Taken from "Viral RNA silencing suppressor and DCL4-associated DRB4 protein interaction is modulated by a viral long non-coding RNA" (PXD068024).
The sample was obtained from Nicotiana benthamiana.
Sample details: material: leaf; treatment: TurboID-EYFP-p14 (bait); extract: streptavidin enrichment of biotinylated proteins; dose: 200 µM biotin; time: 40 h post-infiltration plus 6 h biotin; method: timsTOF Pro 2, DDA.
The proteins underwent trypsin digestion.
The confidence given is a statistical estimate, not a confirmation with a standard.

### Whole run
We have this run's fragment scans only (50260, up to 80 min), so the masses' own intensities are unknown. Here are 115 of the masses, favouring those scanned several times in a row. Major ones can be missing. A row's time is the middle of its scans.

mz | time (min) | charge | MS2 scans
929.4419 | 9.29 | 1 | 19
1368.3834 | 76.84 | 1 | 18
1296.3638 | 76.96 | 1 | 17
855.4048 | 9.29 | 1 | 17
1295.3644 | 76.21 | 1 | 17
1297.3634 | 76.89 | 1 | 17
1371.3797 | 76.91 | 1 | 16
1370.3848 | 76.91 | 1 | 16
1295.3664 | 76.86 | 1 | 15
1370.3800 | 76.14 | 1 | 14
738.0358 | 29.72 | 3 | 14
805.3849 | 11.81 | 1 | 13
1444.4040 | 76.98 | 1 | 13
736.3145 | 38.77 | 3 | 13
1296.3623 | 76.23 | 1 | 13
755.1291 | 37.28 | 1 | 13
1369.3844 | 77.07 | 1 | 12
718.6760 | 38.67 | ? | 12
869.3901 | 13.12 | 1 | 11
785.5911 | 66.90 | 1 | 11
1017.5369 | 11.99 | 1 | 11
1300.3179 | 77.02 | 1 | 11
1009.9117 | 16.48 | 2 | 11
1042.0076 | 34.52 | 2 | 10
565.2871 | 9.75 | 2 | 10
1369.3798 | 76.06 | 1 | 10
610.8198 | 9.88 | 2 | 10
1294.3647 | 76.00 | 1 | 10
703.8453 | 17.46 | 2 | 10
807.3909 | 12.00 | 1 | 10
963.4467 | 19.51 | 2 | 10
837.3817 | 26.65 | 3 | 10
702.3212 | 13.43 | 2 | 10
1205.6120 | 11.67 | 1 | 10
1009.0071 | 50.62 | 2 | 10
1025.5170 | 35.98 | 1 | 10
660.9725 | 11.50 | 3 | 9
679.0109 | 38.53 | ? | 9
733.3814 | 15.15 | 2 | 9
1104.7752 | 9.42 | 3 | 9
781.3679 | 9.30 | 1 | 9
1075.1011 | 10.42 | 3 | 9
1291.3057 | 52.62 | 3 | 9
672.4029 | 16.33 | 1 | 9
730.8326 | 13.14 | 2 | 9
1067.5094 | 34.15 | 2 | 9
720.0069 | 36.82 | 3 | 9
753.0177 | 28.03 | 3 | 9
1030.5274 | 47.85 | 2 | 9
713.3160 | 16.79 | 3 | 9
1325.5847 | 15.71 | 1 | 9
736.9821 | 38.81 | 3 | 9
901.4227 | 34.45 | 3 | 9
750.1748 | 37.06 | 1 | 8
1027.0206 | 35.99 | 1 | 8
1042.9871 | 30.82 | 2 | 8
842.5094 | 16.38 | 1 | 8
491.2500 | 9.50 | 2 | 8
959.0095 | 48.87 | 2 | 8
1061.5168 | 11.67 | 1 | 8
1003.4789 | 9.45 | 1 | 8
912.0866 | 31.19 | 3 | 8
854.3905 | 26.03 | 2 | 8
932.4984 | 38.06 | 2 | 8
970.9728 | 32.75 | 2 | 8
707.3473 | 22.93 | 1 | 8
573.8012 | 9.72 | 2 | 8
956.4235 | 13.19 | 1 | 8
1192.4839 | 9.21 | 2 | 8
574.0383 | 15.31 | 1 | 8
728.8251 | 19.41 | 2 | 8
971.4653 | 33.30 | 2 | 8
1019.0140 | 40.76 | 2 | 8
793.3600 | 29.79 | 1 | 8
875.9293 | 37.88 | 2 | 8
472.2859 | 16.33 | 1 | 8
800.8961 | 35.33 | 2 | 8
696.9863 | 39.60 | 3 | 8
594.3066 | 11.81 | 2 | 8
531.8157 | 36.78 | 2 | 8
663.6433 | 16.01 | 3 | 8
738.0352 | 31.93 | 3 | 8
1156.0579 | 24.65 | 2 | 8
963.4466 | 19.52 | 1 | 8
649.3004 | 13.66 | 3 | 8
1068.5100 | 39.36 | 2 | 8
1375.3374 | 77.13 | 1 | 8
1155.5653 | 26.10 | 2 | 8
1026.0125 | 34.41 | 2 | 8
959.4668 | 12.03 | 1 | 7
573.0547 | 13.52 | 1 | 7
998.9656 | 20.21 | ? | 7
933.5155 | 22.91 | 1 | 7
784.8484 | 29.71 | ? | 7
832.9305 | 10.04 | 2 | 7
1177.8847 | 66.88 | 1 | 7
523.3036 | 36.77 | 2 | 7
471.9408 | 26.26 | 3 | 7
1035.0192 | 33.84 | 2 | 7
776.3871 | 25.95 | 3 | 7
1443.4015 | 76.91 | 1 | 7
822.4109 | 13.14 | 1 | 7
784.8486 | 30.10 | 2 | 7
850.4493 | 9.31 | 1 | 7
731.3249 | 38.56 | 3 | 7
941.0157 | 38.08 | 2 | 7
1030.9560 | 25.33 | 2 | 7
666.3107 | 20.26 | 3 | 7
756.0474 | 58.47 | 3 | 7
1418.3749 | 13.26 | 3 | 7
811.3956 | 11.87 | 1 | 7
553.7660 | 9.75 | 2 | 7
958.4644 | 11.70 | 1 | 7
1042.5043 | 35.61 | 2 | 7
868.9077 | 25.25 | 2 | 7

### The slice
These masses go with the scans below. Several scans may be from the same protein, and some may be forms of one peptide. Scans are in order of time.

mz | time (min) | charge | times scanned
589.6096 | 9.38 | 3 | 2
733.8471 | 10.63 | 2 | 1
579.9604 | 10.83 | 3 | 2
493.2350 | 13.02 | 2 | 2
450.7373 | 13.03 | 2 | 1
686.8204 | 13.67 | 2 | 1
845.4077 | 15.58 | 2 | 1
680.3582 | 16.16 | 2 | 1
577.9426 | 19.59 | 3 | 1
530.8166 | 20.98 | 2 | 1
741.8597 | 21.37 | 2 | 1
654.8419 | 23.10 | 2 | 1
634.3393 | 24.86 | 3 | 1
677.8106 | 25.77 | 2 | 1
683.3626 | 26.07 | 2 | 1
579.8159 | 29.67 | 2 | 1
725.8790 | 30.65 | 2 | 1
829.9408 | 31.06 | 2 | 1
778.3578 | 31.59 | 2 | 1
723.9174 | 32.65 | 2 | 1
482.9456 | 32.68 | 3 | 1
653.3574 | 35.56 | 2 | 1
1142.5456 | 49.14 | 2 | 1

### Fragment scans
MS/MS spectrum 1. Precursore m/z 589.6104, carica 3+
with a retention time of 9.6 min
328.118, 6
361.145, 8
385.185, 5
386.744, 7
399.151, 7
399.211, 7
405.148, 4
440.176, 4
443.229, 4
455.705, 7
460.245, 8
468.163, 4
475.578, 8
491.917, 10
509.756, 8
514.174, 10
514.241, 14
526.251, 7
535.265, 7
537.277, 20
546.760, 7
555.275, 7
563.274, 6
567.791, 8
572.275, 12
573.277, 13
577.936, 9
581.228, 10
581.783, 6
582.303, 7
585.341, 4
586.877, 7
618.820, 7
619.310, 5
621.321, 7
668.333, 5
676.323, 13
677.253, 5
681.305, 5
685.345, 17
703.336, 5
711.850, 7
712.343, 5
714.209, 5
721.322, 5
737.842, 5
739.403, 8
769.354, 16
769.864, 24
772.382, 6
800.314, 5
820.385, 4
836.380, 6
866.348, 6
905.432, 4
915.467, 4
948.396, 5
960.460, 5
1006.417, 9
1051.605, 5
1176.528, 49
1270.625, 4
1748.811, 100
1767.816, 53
Peak annotations:
460.245,y4
960.460,y8
537.277,y9^2
618.820,y10^2
676.323,y11^2
711.850,y12^2
769.354,y13^2
443.229,y4-NH3
703.336,y12-NH3^2
328.118,b3-NH3
399.151,b4-NH3
514.174,b5-NH3
677.253,b6-NH3
Potential peptides:
- QTDADYLNEEKGQQK 99%

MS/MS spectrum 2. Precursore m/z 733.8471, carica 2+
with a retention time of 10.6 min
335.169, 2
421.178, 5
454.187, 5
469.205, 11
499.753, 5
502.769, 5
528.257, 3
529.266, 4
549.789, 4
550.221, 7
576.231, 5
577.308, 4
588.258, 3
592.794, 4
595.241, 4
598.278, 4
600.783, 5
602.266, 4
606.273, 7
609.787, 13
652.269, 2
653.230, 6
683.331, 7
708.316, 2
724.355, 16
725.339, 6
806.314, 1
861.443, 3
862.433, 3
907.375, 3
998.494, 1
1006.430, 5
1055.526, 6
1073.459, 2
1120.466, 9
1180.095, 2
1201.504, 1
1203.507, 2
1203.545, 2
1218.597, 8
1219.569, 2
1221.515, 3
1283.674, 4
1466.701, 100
Peak annotations:
861.443,y8
998.494,y9
499.753,y9^2
1055.526,y10
528.257,y10^2
1218.597,y11
609.787,y11^2
683.331,y12^2
469.205,b4
606.273,b5
907.375,b8
454.187,b8^2
1006.430,b9
1120.466,b10
1221.515,b11
600.783,y11-H2O^2
588.258,b5-H2O
1203.507,b11-H2O
602.266,b11-H2O^2
725.339,precursor-NH3^2
1466.701,precursor
Potential peptides:
- TFYGHEGDVNTVK 99%

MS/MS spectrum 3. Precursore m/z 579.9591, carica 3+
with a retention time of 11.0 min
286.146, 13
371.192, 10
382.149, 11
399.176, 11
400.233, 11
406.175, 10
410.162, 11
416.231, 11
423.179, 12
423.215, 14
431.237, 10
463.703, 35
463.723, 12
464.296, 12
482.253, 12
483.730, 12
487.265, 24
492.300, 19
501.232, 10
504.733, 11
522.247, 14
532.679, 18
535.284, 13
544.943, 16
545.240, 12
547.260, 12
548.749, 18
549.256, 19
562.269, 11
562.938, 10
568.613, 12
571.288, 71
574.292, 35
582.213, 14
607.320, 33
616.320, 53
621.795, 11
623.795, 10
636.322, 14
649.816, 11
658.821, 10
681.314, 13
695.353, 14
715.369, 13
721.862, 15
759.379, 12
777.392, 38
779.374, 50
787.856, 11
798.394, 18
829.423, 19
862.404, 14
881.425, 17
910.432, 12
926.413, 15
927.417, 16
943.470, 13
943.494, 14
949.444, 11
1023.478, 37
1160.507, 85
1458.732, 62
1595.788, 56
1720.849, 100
Peak annotations:
616.320,y5
829.423,y7
943.470,y8
623.795,y11^2
1458.732,y13
1595.788,y14
798.394,y14^2
492.300,b5
607.320,b6
1023.478,b10
658.821,b13^2
463.723,y8-NH3^2
777.392,b8-H2O
649.816,b13-H2O^2
464.296,a5
574.292,precursor-NH3^3
Potential peptides:
- AAHLVDSTNNVGHFQK 99%

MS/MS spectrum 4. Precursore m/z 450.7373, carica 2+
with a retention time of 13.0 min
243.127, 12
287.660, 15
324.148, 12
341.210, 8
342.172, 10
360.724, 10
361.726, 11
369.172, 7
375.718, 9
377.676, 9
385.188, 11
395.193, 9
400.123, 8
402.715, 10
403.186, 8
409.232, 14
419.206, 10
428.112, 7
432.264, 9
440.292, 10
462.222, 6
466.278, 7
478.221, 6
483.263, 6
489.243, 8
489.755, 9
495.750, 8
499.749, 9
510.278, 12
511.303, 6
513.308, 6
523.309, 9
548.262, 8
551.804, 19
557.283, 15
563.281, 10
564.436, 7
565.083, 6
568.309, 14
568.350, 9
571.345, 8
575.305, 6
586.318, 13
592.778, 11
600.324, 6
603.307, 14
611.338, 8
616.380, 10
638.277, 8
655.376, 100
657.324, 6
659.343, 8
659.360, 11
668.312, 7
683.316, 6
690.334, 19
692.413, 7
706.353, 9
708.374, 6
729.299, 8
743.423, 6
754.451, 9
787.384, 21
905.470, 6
Peak annotations: nothing assigned
Potential peptides: not identified

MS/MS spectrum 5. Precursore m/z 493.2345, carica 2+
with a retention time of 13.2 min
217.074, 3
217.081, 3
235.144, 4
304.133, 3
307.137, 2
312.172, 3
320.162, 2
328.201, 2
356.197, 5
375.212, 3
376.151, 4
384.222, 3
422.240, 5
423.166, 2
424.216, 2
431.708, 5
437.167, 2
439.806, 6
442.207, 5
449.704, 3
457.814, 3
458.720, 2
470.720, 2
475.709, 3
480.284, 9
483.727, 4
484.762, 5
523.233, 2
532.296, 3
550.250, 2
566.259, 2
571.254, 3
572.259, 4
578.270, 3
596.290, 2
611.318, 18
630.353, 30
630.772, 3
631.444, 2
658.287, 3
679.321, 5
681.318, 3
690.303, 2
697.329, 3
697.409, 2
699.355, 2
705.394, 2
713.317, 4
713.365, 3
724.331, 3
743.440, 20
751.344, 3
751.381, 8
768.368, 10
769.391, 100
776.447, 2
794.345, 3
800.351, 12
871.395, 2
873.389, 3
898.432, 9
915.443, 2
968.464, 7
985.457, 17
Peak annotations:
480.284,y4
611.318,y5
769.391,y7
898.432,y8
217.081,b2
751.381,y7-H2O
658.287,b7-H2O
985.457,precursor
Potential peptides:
- SEGTMGLYK 95%

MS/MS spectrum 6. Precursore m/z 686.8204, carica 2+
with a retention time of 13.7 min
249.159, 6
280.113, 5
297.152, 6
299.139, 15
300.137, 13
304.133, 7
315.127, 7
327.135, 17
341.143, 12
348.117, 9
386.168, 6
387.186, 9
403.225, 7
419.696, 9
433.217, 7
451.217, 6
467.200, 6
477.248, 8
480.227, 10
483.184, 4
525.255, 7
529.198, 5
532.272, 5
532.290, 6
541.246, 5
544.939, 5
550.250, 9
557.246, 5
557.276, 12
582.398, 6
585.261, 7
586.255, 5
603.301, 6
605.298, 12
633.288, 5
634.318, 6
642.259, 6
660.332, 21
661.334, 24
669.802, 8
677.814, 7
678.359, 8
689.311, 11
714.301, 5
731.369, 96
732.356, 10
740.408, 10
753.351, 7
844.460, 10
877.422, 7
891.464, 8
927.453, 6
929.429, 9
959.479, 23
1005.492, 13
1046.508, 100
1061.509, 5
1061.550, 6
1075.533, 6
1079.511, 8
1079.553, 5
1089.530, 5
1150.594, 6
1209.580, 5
Peak annotations:
403.225,y4
532.272,y5
603.301,y6
660.332,y7
731.369,y8
844.460,y9
959.479,y10
1046.508,y11
1209.580,y12
605.298,y12^2
327.135,b2
529.198,b4
299.139,a2
386.168,a3
677.814,precursor-H2O^2
387.186,internal-SDLA
Potential peptides:
- YYSDLAGAENAAK 99%

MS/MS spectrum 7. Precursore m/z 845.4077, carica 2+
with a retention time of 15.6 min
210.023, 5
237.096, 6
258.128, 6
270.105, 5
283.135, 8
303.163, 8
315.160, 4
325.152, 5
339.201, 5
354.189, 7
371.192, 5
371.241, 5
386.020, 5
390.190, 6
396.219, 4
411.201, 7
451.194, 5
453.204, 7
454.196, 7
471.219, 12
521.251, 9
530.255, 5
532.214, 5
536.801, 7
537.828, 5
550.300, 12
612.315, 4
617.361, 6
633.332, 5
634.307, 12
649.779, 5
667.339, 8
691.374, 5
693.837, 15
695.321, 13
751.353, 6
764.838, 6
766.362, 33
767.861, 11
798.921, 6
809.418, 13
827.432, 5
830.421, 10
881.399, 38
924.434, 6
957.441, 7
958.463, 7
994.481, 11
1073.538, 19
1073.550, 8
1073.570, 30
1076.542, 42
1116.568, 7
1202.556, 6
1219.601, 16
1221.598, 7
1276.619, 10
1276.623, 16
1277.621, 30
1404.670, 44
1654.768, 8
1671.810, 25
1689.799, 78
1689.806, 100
Peak annotations:
550.300,y4
766.362,y6
881.399,y7
994.481,y8
1219.601,y10
1276.619,y11
1404.670,y12
471.219,b5
809.418,b8
924.434,b9
1202.556,y10-NH3
693.837,y12-H2O^2
453.204,b5-H2O
454.196,b5-NH3
1689.806,precursor
339.201,internal-PQI
411.201,internal-QGPQ
Potential peptides:
- GVEQGPQIDSEQFQK 99%

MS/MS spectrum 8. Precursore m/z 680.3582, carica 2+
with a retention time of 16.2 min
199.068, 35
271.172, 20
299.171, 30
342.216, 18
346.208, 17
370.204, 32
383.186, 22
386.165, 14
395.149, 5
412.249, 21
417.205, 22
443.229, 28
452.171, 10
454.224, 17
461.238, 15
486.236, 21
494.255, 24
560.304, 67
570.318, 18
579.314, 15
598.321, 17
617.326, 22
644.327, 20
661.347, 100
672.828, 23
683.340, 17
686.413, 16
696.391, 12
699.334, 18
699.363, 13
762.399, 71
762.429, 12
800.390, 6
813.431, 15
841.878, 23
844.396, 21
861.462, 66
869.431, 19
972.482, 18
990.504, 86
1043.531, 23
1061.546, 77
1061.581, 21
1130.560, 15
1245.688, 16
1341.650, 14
Peak annotations:
346.208,y3
461.238,y4
560.304,y5
661.347,y6
762.399,y7
861.462,y8
990.504,y9
1061.546,y10
1245.688,y12
299.171,b4
370.204,b5
598.321,b7
699.363,b8
443.229,y4-H2O
644.327,y6-NH3
972.482,y9-H2O
1043.531,y10-H2O
579.314,y11-NH3^2
342.216,a5
Potential peptides:
- GGAIAEVTTVDQAK 99%

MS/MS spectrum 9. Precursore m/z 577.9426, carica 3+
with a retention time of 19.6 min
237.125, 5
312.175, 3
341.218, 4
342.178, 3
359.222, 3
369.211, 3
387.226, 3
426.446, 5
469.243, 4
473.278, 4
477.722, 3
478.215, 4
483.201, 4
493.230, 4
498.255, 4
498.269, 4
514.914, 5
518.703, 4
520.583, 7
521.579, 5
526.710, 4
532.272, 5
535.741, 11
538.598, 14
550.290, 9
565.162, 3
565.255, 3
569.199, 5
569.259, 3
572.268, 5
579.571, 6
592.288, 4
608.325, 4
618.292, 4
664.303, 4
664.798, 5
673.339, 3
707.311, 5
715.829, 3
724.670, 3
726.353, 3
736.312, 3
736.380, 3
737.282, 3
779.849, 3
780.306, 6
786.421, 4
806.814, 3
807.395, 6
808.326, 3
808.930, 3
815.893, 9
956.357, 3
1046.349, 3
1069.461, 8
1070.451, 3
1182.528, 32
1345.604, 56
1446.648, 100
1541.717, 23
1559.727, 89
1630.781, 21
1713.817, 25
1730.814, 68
Peak annotations:
312.175,y2
498.255,y3
726.353,y5
477.722,y7^2
1069.461,y8
1182.528,y9
1345.604,y10
1446.648,y11
1559.727,y12
520.583,y12^3
1630.781,y13
815.893,y13^2
387.226,b4
550.290,b5
526.710,y8-NH3^2
664.303,y10-H2O^2
664.798,y10-NH3^2
1541.717,y12-H2O
369.211,b4-H2O
532.272,b5-H2O
572.268,precursor-NH3^3
493.230,internal-TYID
Potential peptides:
- TALTYIDNNNNWHR 99%

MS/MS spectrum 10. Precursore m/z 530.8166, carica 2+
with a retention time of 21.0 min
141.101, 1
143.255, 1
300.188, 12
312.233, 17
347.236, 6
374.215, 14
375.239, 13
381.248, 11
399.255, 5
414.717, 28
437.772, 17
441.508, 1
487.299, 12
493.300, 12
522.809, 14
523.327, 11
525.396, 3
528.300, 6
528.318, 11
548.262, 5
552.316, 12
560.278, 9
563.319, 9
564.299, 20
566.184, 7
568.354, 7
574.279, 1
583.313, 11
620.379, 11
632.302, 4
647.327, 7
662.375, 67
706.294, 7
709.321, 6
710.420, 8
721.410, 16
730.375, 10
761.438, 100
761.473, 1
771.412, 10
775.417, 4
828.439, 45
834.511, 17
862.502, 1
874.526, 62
Peak annotations:
662.375,y6
761.438,y7
874.526,y8
437.772,y8^2
487.299,y9^2
300.188,b3
399.255,b4
381.248,b4-H2O
Potential peptides:
- SVLVVESVTK 90%

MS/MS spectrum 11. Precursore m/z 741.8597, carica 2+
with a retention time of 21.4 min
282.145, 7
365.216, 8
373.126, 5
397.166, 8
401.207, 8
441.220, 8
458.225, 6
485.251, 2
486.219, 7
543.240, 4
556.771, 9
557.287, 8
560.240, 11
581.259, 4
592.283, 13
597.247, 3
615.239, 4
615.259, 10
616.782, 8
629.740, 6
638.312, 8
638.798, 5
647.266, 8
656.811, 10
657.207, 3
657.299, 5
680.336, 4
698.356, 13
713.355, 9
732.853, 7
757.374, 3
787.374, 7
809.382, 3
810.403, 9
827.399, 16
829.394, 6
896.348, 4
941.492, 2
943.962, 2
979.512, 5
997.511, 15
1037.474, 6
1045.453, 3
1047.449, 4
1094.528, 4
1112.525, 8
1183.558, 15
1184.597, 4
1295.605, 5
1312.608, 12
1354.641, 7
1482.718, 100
Peak annotations:
698.356,y5
827.399,y6
997.511,y8
1112.525,y9
556.771,y9^2
1183.558,y10
592.283,y10^2
1312.608,y11
656.811,y11^2
713.355,y12^2
486.219,b5
543.240,b6
1045.453,b10
680.336,y5-H2O
809.382,y6-H2O
1094.528,y9-H2O
1295.605,y11-NH3
282.145,b3-H2O
638.312,b7-H2O
458.225,a5
732.853,precursor-H2O^2
1482.718,precursor
Potential peptides:
- GLEADGLEEMYKK 99%

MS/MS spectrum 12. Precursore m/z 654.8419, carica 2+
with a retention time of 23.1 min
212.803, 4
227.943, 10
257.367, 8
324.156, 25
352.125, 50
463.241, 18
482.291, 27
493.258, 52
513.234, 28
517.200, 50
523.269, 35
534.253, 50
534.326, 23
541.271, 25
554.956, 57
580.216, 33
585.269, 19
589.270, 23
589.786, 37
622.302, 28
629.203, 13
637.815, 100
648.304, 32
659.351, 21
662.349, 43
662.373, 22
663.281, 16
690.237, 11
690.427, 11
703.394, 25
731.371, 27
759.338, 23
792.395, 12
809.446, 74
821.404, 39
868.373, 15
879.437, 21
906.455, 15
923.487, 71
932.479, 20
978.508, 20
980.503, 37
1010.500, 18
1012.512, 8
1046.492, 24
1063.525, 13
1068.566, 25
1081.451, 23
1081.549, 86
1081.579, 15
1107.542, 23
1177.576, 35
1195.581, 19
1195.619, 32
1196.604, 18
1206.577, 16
Peak annotations:
662.373,y6
809.446,y7
923.487,y8
1010.500,y9
1081.549,y10
541.271,y10^2
1195.581,y11
906.455,y8-NH3
1063.525,y10-H2O
1177.576,y11-H2O
589.786,y11-NH3^2
759.338,b7-NH3
Potential peptides:
- INASNFEVISSK 99%

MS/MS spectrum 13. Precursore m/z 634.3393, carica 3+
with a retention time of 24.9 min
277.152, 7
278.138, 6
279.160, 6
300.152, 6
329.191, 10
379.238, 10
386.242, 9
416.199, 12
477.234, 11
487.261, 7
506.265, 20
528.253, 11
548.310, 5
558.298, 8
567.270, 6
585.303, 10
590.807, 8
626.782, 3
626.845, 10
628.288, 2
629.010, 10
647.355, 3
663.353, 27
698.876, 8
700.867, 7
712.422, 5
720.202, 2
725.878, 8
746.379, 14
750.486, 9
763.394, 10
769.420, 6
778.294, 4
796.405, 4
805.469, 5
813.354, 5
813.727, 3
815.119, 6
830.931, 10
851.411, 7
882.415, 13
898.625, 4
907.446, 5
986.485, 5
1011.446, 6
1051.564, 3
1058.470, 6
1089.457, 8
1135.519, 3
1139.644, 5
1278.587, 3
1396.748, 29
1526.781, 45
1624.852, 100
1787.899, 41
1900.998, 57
Peak annotations:
1139.644,y10
663.353,y12^2
1396.748,y13
698.876,y13^2
763.394,y14^2
1624.852,y15
1787.899,y16
277.152,b2
487.261,b4-H2O
558.298,b5-H2O
1900.998,precursor
300.152,internal-VEA
Potential peptides:
- LYVEAGEVEKADSILHK 90%

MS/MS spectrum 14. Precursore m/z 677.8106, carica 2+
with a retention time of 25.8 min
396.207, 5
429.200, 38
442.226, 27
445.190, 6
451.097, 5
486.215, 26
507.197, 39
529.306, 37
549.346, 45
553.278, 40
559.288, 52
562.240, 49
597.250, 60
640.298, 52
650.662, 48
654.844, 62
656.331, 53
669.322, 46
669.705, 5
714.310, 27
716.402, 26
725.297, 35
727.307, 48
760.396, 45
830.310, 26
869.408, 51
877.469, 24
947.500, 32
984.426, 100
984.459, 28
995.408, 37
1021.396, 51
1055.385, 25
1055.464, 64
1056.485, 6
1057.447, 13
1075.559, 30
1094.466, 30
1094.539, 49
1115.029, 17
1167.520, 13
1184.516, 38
Compared with scan 11, the neutral mass is about 128.10 Da lighter. Recurring here: scan 11's b5. Moved by the same mass: that scan's y8 to 869.408 (y7 here), y9 to 984.426 (y8 here), y10 to 1055.464 (y9 here), y11 to 1184.516 (y10 here).
Peak annotations:
869.408,y7
984.426,y8
1055.464,y9
1184.516,y10
486.215,b5
656.331,b7
640.298,y11-H2O^2
429.200,internal-LEAD
Potential peptides:
- GLEADGLEEMYK 90%

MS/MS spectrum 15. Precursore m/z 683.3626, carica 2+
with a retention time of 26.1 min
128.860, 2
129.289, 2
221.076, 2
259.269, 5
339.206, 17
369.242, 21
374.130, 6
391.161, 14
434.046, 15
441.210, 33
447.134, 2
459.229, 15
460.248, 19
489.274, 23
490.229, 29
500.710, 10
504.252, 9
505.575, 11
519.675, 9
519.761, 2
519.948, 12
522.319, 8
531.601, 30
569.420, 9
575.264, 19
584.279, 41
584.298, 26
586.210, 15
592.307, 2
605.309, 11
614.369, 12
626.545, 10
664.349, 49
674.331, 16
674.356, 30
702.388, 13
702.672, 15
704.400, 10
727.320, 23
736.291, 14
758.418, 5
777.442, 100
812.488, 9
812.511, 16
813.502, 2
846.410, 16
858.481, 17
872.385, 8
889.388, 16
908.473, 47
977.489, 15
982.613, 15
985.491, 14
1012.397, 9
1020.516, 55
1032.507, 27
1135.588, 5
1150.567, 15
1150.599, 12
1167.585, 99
Peak annotations:
664.349,y6
777.442,y7
1020.516,y9
1167.585,y10
584.298,y10^2
460.248,b4
702.388,b6
1150.567,y10-NH3
674.356,precursor-H2O^2
391.161,internal-FNE
490.229,internal-VFNE
Potential peptides:
- VVFNEITESSIK 90%

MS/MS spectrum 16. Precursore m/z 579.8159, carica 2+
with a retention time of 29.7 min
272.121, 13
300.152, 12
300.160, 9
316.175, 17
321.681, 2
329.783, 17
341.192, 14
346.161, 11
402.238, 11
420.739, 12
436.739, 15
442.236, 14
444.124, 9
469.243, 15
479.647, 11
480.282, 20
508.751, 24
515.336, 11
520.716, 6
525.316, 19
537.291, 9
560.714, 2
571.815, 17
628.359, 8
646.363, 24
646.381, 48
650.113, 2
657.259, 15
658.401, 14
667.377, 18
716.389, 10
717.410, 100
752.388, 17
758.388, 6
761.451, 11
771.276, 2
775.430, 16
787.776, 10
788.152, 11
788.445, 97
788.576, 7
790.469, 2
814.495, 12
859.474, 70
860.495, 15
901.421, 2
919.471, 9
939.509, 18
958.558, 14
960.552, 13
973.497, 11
Peak annotations:
402.238,y3
515.336,y4
646.363,y5
717.410,y6
788.445,y7
859.474,y8
958.558,y9
300.152,b3
442.236,b5
Potential peptides:
- AEVAAAMLNLR 99%

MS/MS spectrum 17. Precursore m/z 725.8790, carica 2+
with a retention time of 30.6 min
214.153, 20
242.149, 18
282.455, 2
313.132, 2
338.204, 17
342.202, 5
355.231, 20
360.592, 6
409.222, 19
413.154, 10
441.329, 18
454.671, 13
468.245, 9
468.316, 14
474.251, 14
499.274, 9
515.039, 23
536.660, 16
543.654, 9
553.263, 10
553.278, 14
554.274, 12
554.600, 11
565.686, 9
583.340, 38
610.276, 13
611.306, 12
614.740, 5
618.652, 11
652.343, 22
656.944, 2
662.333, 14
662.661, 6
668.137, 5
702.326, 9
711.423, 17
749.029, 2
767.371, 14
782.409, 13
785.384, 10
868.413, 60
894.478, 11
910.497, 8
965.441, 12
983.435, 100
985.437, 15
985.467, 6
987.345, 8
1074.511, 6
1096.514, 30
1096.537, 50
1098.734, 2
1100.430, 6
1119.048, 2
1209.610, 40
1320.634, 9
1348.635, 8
Peak annotations:
409.222,y3
553.278,y5
652.343,y6
767.371,y7
868.413,y8
983.435,y9
1096.537,y10
1209.610,y11
242.149,b2
355.231,b3
468.316,b4
583.340,b5
965.441,y9-H2O
1320.634,y12-NH3
338.204,b3-NH3
214.153,a2
342.202,internal-LLD
Potential peptides:
- LQLLDTDVSGYAR 99%

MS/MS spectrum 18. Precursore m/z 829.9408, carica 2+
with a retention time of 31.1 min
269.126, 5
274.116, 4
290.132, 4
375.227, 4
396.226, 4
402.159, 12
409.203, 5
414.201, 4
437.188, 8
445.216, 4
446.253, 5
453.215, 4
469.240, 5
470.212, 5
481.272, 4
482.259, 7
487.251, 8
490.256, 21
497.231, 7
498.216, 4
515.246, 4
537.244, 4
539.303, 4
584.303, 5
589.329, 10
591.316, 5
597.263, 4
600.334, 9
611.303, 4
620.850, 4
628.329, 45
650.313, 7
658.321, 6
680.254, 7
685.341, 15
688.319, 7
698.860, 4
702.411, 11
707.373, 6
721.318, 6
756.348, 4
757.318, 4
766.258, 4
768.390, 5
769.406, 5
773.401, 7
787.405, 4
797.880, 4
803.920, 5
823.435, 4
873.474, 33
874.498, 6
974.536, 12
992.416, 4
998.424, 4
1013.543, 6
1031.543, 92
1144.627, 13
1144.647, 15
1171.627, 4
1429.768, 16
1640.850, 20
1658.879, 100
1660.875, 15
Peak annotations:
490.256,y4
589.329,y5
702.411,y6
873.474,y8
974.536,y9
1031.543,y10
1144.627,y11
1429.768,y14
402.159,b4
515.246,b5
628.329,b6
685.341,b7
1013.543,y10-H2O
620.850,y12-NH3^2
269.126,b3-H2O
497.231,b5-H2O
498.216,b5-NH3
611.303,b6-NH3
768.390,b8-H2O
487.251,a5
600.334,a6
Potential peptides:
- TQGDLLGTGNIVDTVR 99%

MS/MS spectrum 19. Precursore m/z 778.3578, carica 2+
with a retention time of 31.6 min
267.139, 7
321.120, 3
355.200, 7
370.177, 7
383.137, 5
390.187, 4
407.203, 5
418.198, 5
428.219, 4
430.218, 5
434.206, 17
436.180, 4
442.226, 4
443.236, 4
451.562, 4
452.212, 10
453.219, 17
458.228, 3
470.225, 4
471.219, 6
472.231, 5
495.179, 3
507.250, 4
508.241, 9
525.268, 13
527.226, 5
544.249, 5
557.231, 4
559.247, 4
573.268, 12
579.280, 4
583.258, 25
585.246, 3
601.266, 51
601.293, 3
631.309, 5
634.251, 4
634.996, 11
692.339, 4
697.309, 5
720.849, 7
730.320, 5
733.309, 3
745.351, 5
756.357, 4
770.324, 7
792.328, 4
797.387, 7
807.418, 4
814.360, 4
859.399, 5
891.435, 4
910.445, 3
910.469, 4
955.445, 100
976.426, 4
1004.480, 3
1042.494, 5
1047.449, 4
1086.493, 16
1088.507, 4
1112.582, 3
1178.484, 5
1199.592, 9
Peak annotations: nothing assigned
Potential peptides: no reliable match

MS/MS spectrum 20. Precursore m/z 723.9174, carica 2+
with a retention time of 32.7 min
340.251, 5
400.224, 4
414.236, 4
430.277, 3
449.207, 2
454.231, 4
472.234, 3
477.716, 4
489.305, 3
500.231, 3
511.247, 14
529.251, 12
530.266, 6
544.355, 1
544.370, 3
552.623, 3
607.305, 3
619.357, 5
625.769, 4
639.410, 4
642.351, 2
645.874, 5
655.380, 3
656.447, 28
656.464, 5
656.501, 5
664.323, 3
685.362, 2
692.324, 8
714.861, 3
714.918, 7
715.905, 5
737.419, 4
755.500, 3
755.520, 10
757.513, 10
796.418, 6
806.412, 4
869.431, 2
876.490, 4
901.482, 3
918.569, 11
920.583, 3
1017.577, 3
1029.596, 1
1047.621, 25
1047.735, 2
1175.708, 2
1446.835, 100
Peak annotations:
430.277,y4
656.447,y6
755.520,y7
918.569,y8
1047.621,y9
1175.708,y10
645.874,y11^2
400.224,b4
692.324,b6
1017.577,b9
639.410,y6-NH3
1029.596,y9-H2O
511.247,b5-H2O
714.918,precursor-H2O^2
1446.835,precursor
489.305,internal-YVLL
Potential peptides:
- GVDKEYVLLLAAR 99%

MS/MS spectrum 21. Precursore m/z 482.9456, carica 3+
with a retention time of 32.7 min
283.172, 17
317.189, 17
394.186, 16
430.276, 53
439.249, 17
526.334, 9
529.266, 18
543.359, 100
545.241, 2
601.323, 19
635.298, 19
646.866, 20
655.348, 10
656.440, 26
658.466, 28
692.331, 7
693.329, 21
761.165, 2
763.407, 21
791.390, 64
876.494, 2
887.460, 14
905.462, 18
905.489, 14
The same neutral mass as scan 20, at another charge and at about the same time. Shared peaks include that scan's b6, y4 and y6.
Peak annotations:
317.189,y3
430.276,y4
543.359,y5
656.440,y6
529.266,b5
692.331,b6
791.390,b7
526.334,y5-NH3
887.460,b8-NH3
Potential peptides:
- GVDKEYVLLLAAR 99%

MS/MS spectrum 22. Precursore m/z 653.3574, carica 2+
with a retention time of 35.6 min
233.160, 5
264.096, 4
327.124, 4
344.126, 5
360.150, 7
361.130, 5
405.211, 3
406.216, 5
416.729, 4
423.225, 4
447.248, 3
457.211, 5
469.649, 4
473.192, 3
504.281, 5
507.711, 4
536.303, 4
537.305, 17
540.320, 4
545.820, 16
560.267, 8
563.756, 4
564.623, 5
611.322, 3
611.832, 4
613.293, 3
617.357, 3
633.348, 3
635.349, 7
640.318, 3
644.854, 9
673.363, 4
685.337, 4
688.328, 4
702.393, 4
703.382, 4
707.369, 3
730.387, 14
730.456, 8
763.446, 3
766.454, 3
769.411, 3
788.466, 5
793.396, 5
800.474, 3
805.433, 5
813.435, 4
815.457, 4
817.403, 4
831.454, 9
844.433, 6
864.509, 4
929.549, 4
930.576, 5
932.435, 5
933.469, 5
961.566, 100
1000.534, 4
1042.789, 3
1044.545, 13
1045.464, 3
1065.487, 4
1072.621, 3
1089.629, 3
Peak annotations:
537.305,y4
864.509,y7
961.566,y8
1089.629,y9
769.411,b7
633.348,y5-NH3
1072.621,y9-NH3
536.303,y9-H2O^2
327.124,b3-H2O
644.854,precursor-NH3^2
504.281,internal-LLNY
Potential peptides:
- SEQPTLLNYLK 90%

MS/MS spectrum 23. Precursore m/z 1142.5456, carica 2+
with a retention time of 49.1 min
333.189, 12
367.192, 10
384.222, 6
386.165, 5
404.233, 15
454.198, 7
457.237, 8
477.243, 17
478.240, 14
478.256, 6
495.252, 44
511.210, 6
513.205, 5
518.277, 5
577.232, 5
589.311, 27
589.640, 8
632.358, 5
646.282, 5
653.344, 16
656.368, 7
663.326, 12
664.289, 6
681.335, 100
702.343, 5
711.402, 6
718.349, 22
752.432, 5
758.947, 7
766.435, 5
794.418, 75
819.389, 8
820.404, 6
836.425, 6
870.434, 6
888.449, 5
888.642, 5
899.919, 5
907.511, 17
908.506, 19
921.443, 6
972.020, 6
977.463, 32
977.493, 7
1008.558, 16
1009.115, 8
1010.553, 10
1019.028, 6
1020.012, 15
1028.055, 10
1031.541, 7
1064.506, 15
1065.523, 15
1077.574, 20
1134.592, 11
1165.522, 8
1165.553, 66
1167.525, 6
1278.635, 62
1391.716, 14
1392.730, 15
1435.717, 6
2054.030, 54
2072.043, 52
Peak annotations: nothing assigned
Potential peptides: unidentified

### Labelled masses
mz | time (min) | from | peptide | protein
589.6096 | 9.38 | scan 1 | QTDADYLNEEKGQQK | protein-serine/threonine phosphatase (A0A1U7VK81)
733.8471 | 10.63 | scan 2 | TFYGHEGDVNTVK | Guanine nucleotide-binding protein subunit beta-1 (P93397)
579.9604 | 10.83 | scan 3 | AAHLVDSTNNVGHFQK | Plasma membrane ATPase (A0A1U7YHG3)
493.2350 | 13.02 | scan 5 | SEGTMGLYK | Mitochondrial phosphate carrier protein 3, mitochondrial (A0A1U7YLZ0)
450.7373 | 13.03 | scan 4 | unassigned | -
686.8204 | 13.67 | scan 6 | YYSDLAGAENAAK | Mitochondrial phosphate carrier protein 3, mitochondrial (A0A1U7YLZ0)
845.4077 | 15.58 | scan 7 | GVEQGPQIDSEQFQK | Aldehyde dehydrogenase family 2 member B4, mitochondrial isoform X1 (A0A1S4AFY8)
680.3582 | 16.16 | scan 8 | GGAIAEVTTVDQAK | Pyridoxal 5'-phosphate synthase-like subunit PDX1.2 (A0A1S3XXA7)
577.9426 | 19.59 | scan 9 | TALTYIDNNNNWHR | Plasma membrane ATPase (A0A1U7YHG3)
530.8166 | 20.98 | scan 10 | SVLVVESVTK | DNA topoisomerase (A0A1U7VXW8)
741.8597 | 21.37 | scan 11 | GLEADGLEEMYKK | 60S ribosomal protein L5 (A0A1U7VZU9)
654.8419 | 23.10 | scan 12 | INASNFEVISSK | DNA topoisomerase (A0A1U7VXW8)
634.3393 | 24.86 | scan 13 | LYVEAGEVEKADSILHK | Pentatricopeptide repeat-containing protein At1g80270, mitochondrial-like (A0A1U7YX56)
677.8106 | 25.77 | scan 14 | GLEADGLEEMYK | 60S ribosomal protein L5 (A0A1U7VZU9)
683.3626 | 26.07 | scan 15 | VVFNEITESSIK | DNA topoisomerase (A0A1U7VXW8)
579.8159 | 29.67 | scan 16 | AEVAAAMLNLR | Pentatricopeptide repeat-containing protein At1g80270, mitochondrial-like (A0A1U7YX56)
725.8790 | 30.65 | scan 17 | LQLLDTDVSGYAR | Guanine nucleotide-binding protein subunit beta-1 (P93397)
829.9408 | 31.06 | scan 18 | TQGDLLGTGNIVDTVR | Pyridoxal 5'-phosphate synthase-like subunit PDX1.2 (A0A1S3XXA7)
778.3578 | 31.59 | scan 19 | unassigned | -
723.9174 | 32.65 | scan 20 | GVDKEYVLLLAAR | Plasma membrane ATPase (A0A1U7YHG3)
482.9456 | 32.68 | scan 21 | GVDKEYVLLLAAR | Plasma membrane ATPase (A0A1U7YHG3)
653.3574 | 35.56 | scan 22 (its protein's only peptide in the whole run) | SEQPTLLNYLK | Protein SMG7L (A0A1U7YKF6) (rests on one peptide)
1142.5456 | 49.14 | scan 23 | unassigned | -

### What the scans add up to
- Scans 2 and 17: 2 peptides of Guanine nucleotide-binding protein subunit beta-1 (P93397, Nicotiana tabacum). These scans cover residues 29-41 and 243-255 of its 377 residues.
- Scans 3, 9, 20 and 21: 3 peptides of Plasma membrane ATPase (LOC104244523, A0A1U7YHG3, Nicotiana sylvestris). These scans cover residues 226-241, 355-367 and 410-423 of its 952 residues.
- Scans 5 and 6: 2 peptides of Mitochondrial phosphate carrier protein 3, mitochondrial (LOC104246201, A0A1U7YLZ0, Nicotiana sylvestris). These scans cover residues 151-163 and 214-222 of its 366 residues.
- Scans 8 and 18: 2 peptides of Pyridoxal 5'-phosphate synthase-like subunit PDX1.2 (LOC107769831, A0A1S3XXA7, Nicotiana tabacum). These scans cover residues 35-48 and 158-173 of its 306 residues.
- Scans 10, 12 and 15: 3 peptides of DNA topoisomerase (LOC104222967, A0A1U7VXW8, Nicotiana sylvestris). These scans cover residues 365-374, 474-485 and 606-617 of its 1010 residues.
- Scans 11 and 14: 2 peptides of 60S ribosomal protein L5 (LOC104218989, A0A1U7VZU9, Nicotiana sylvestris). These scans cover residues 229-241 of its 302 residues.
- Scans 13 and 16: 2 peptides of Pentatricopeptide repeat-containing protein At1g80270, mitochondrial-like (LOC104248719, A0A1U7YX56, Nicotiana sylvestris). These scans cover residues 189-199 and 507-523 of its 624 residues.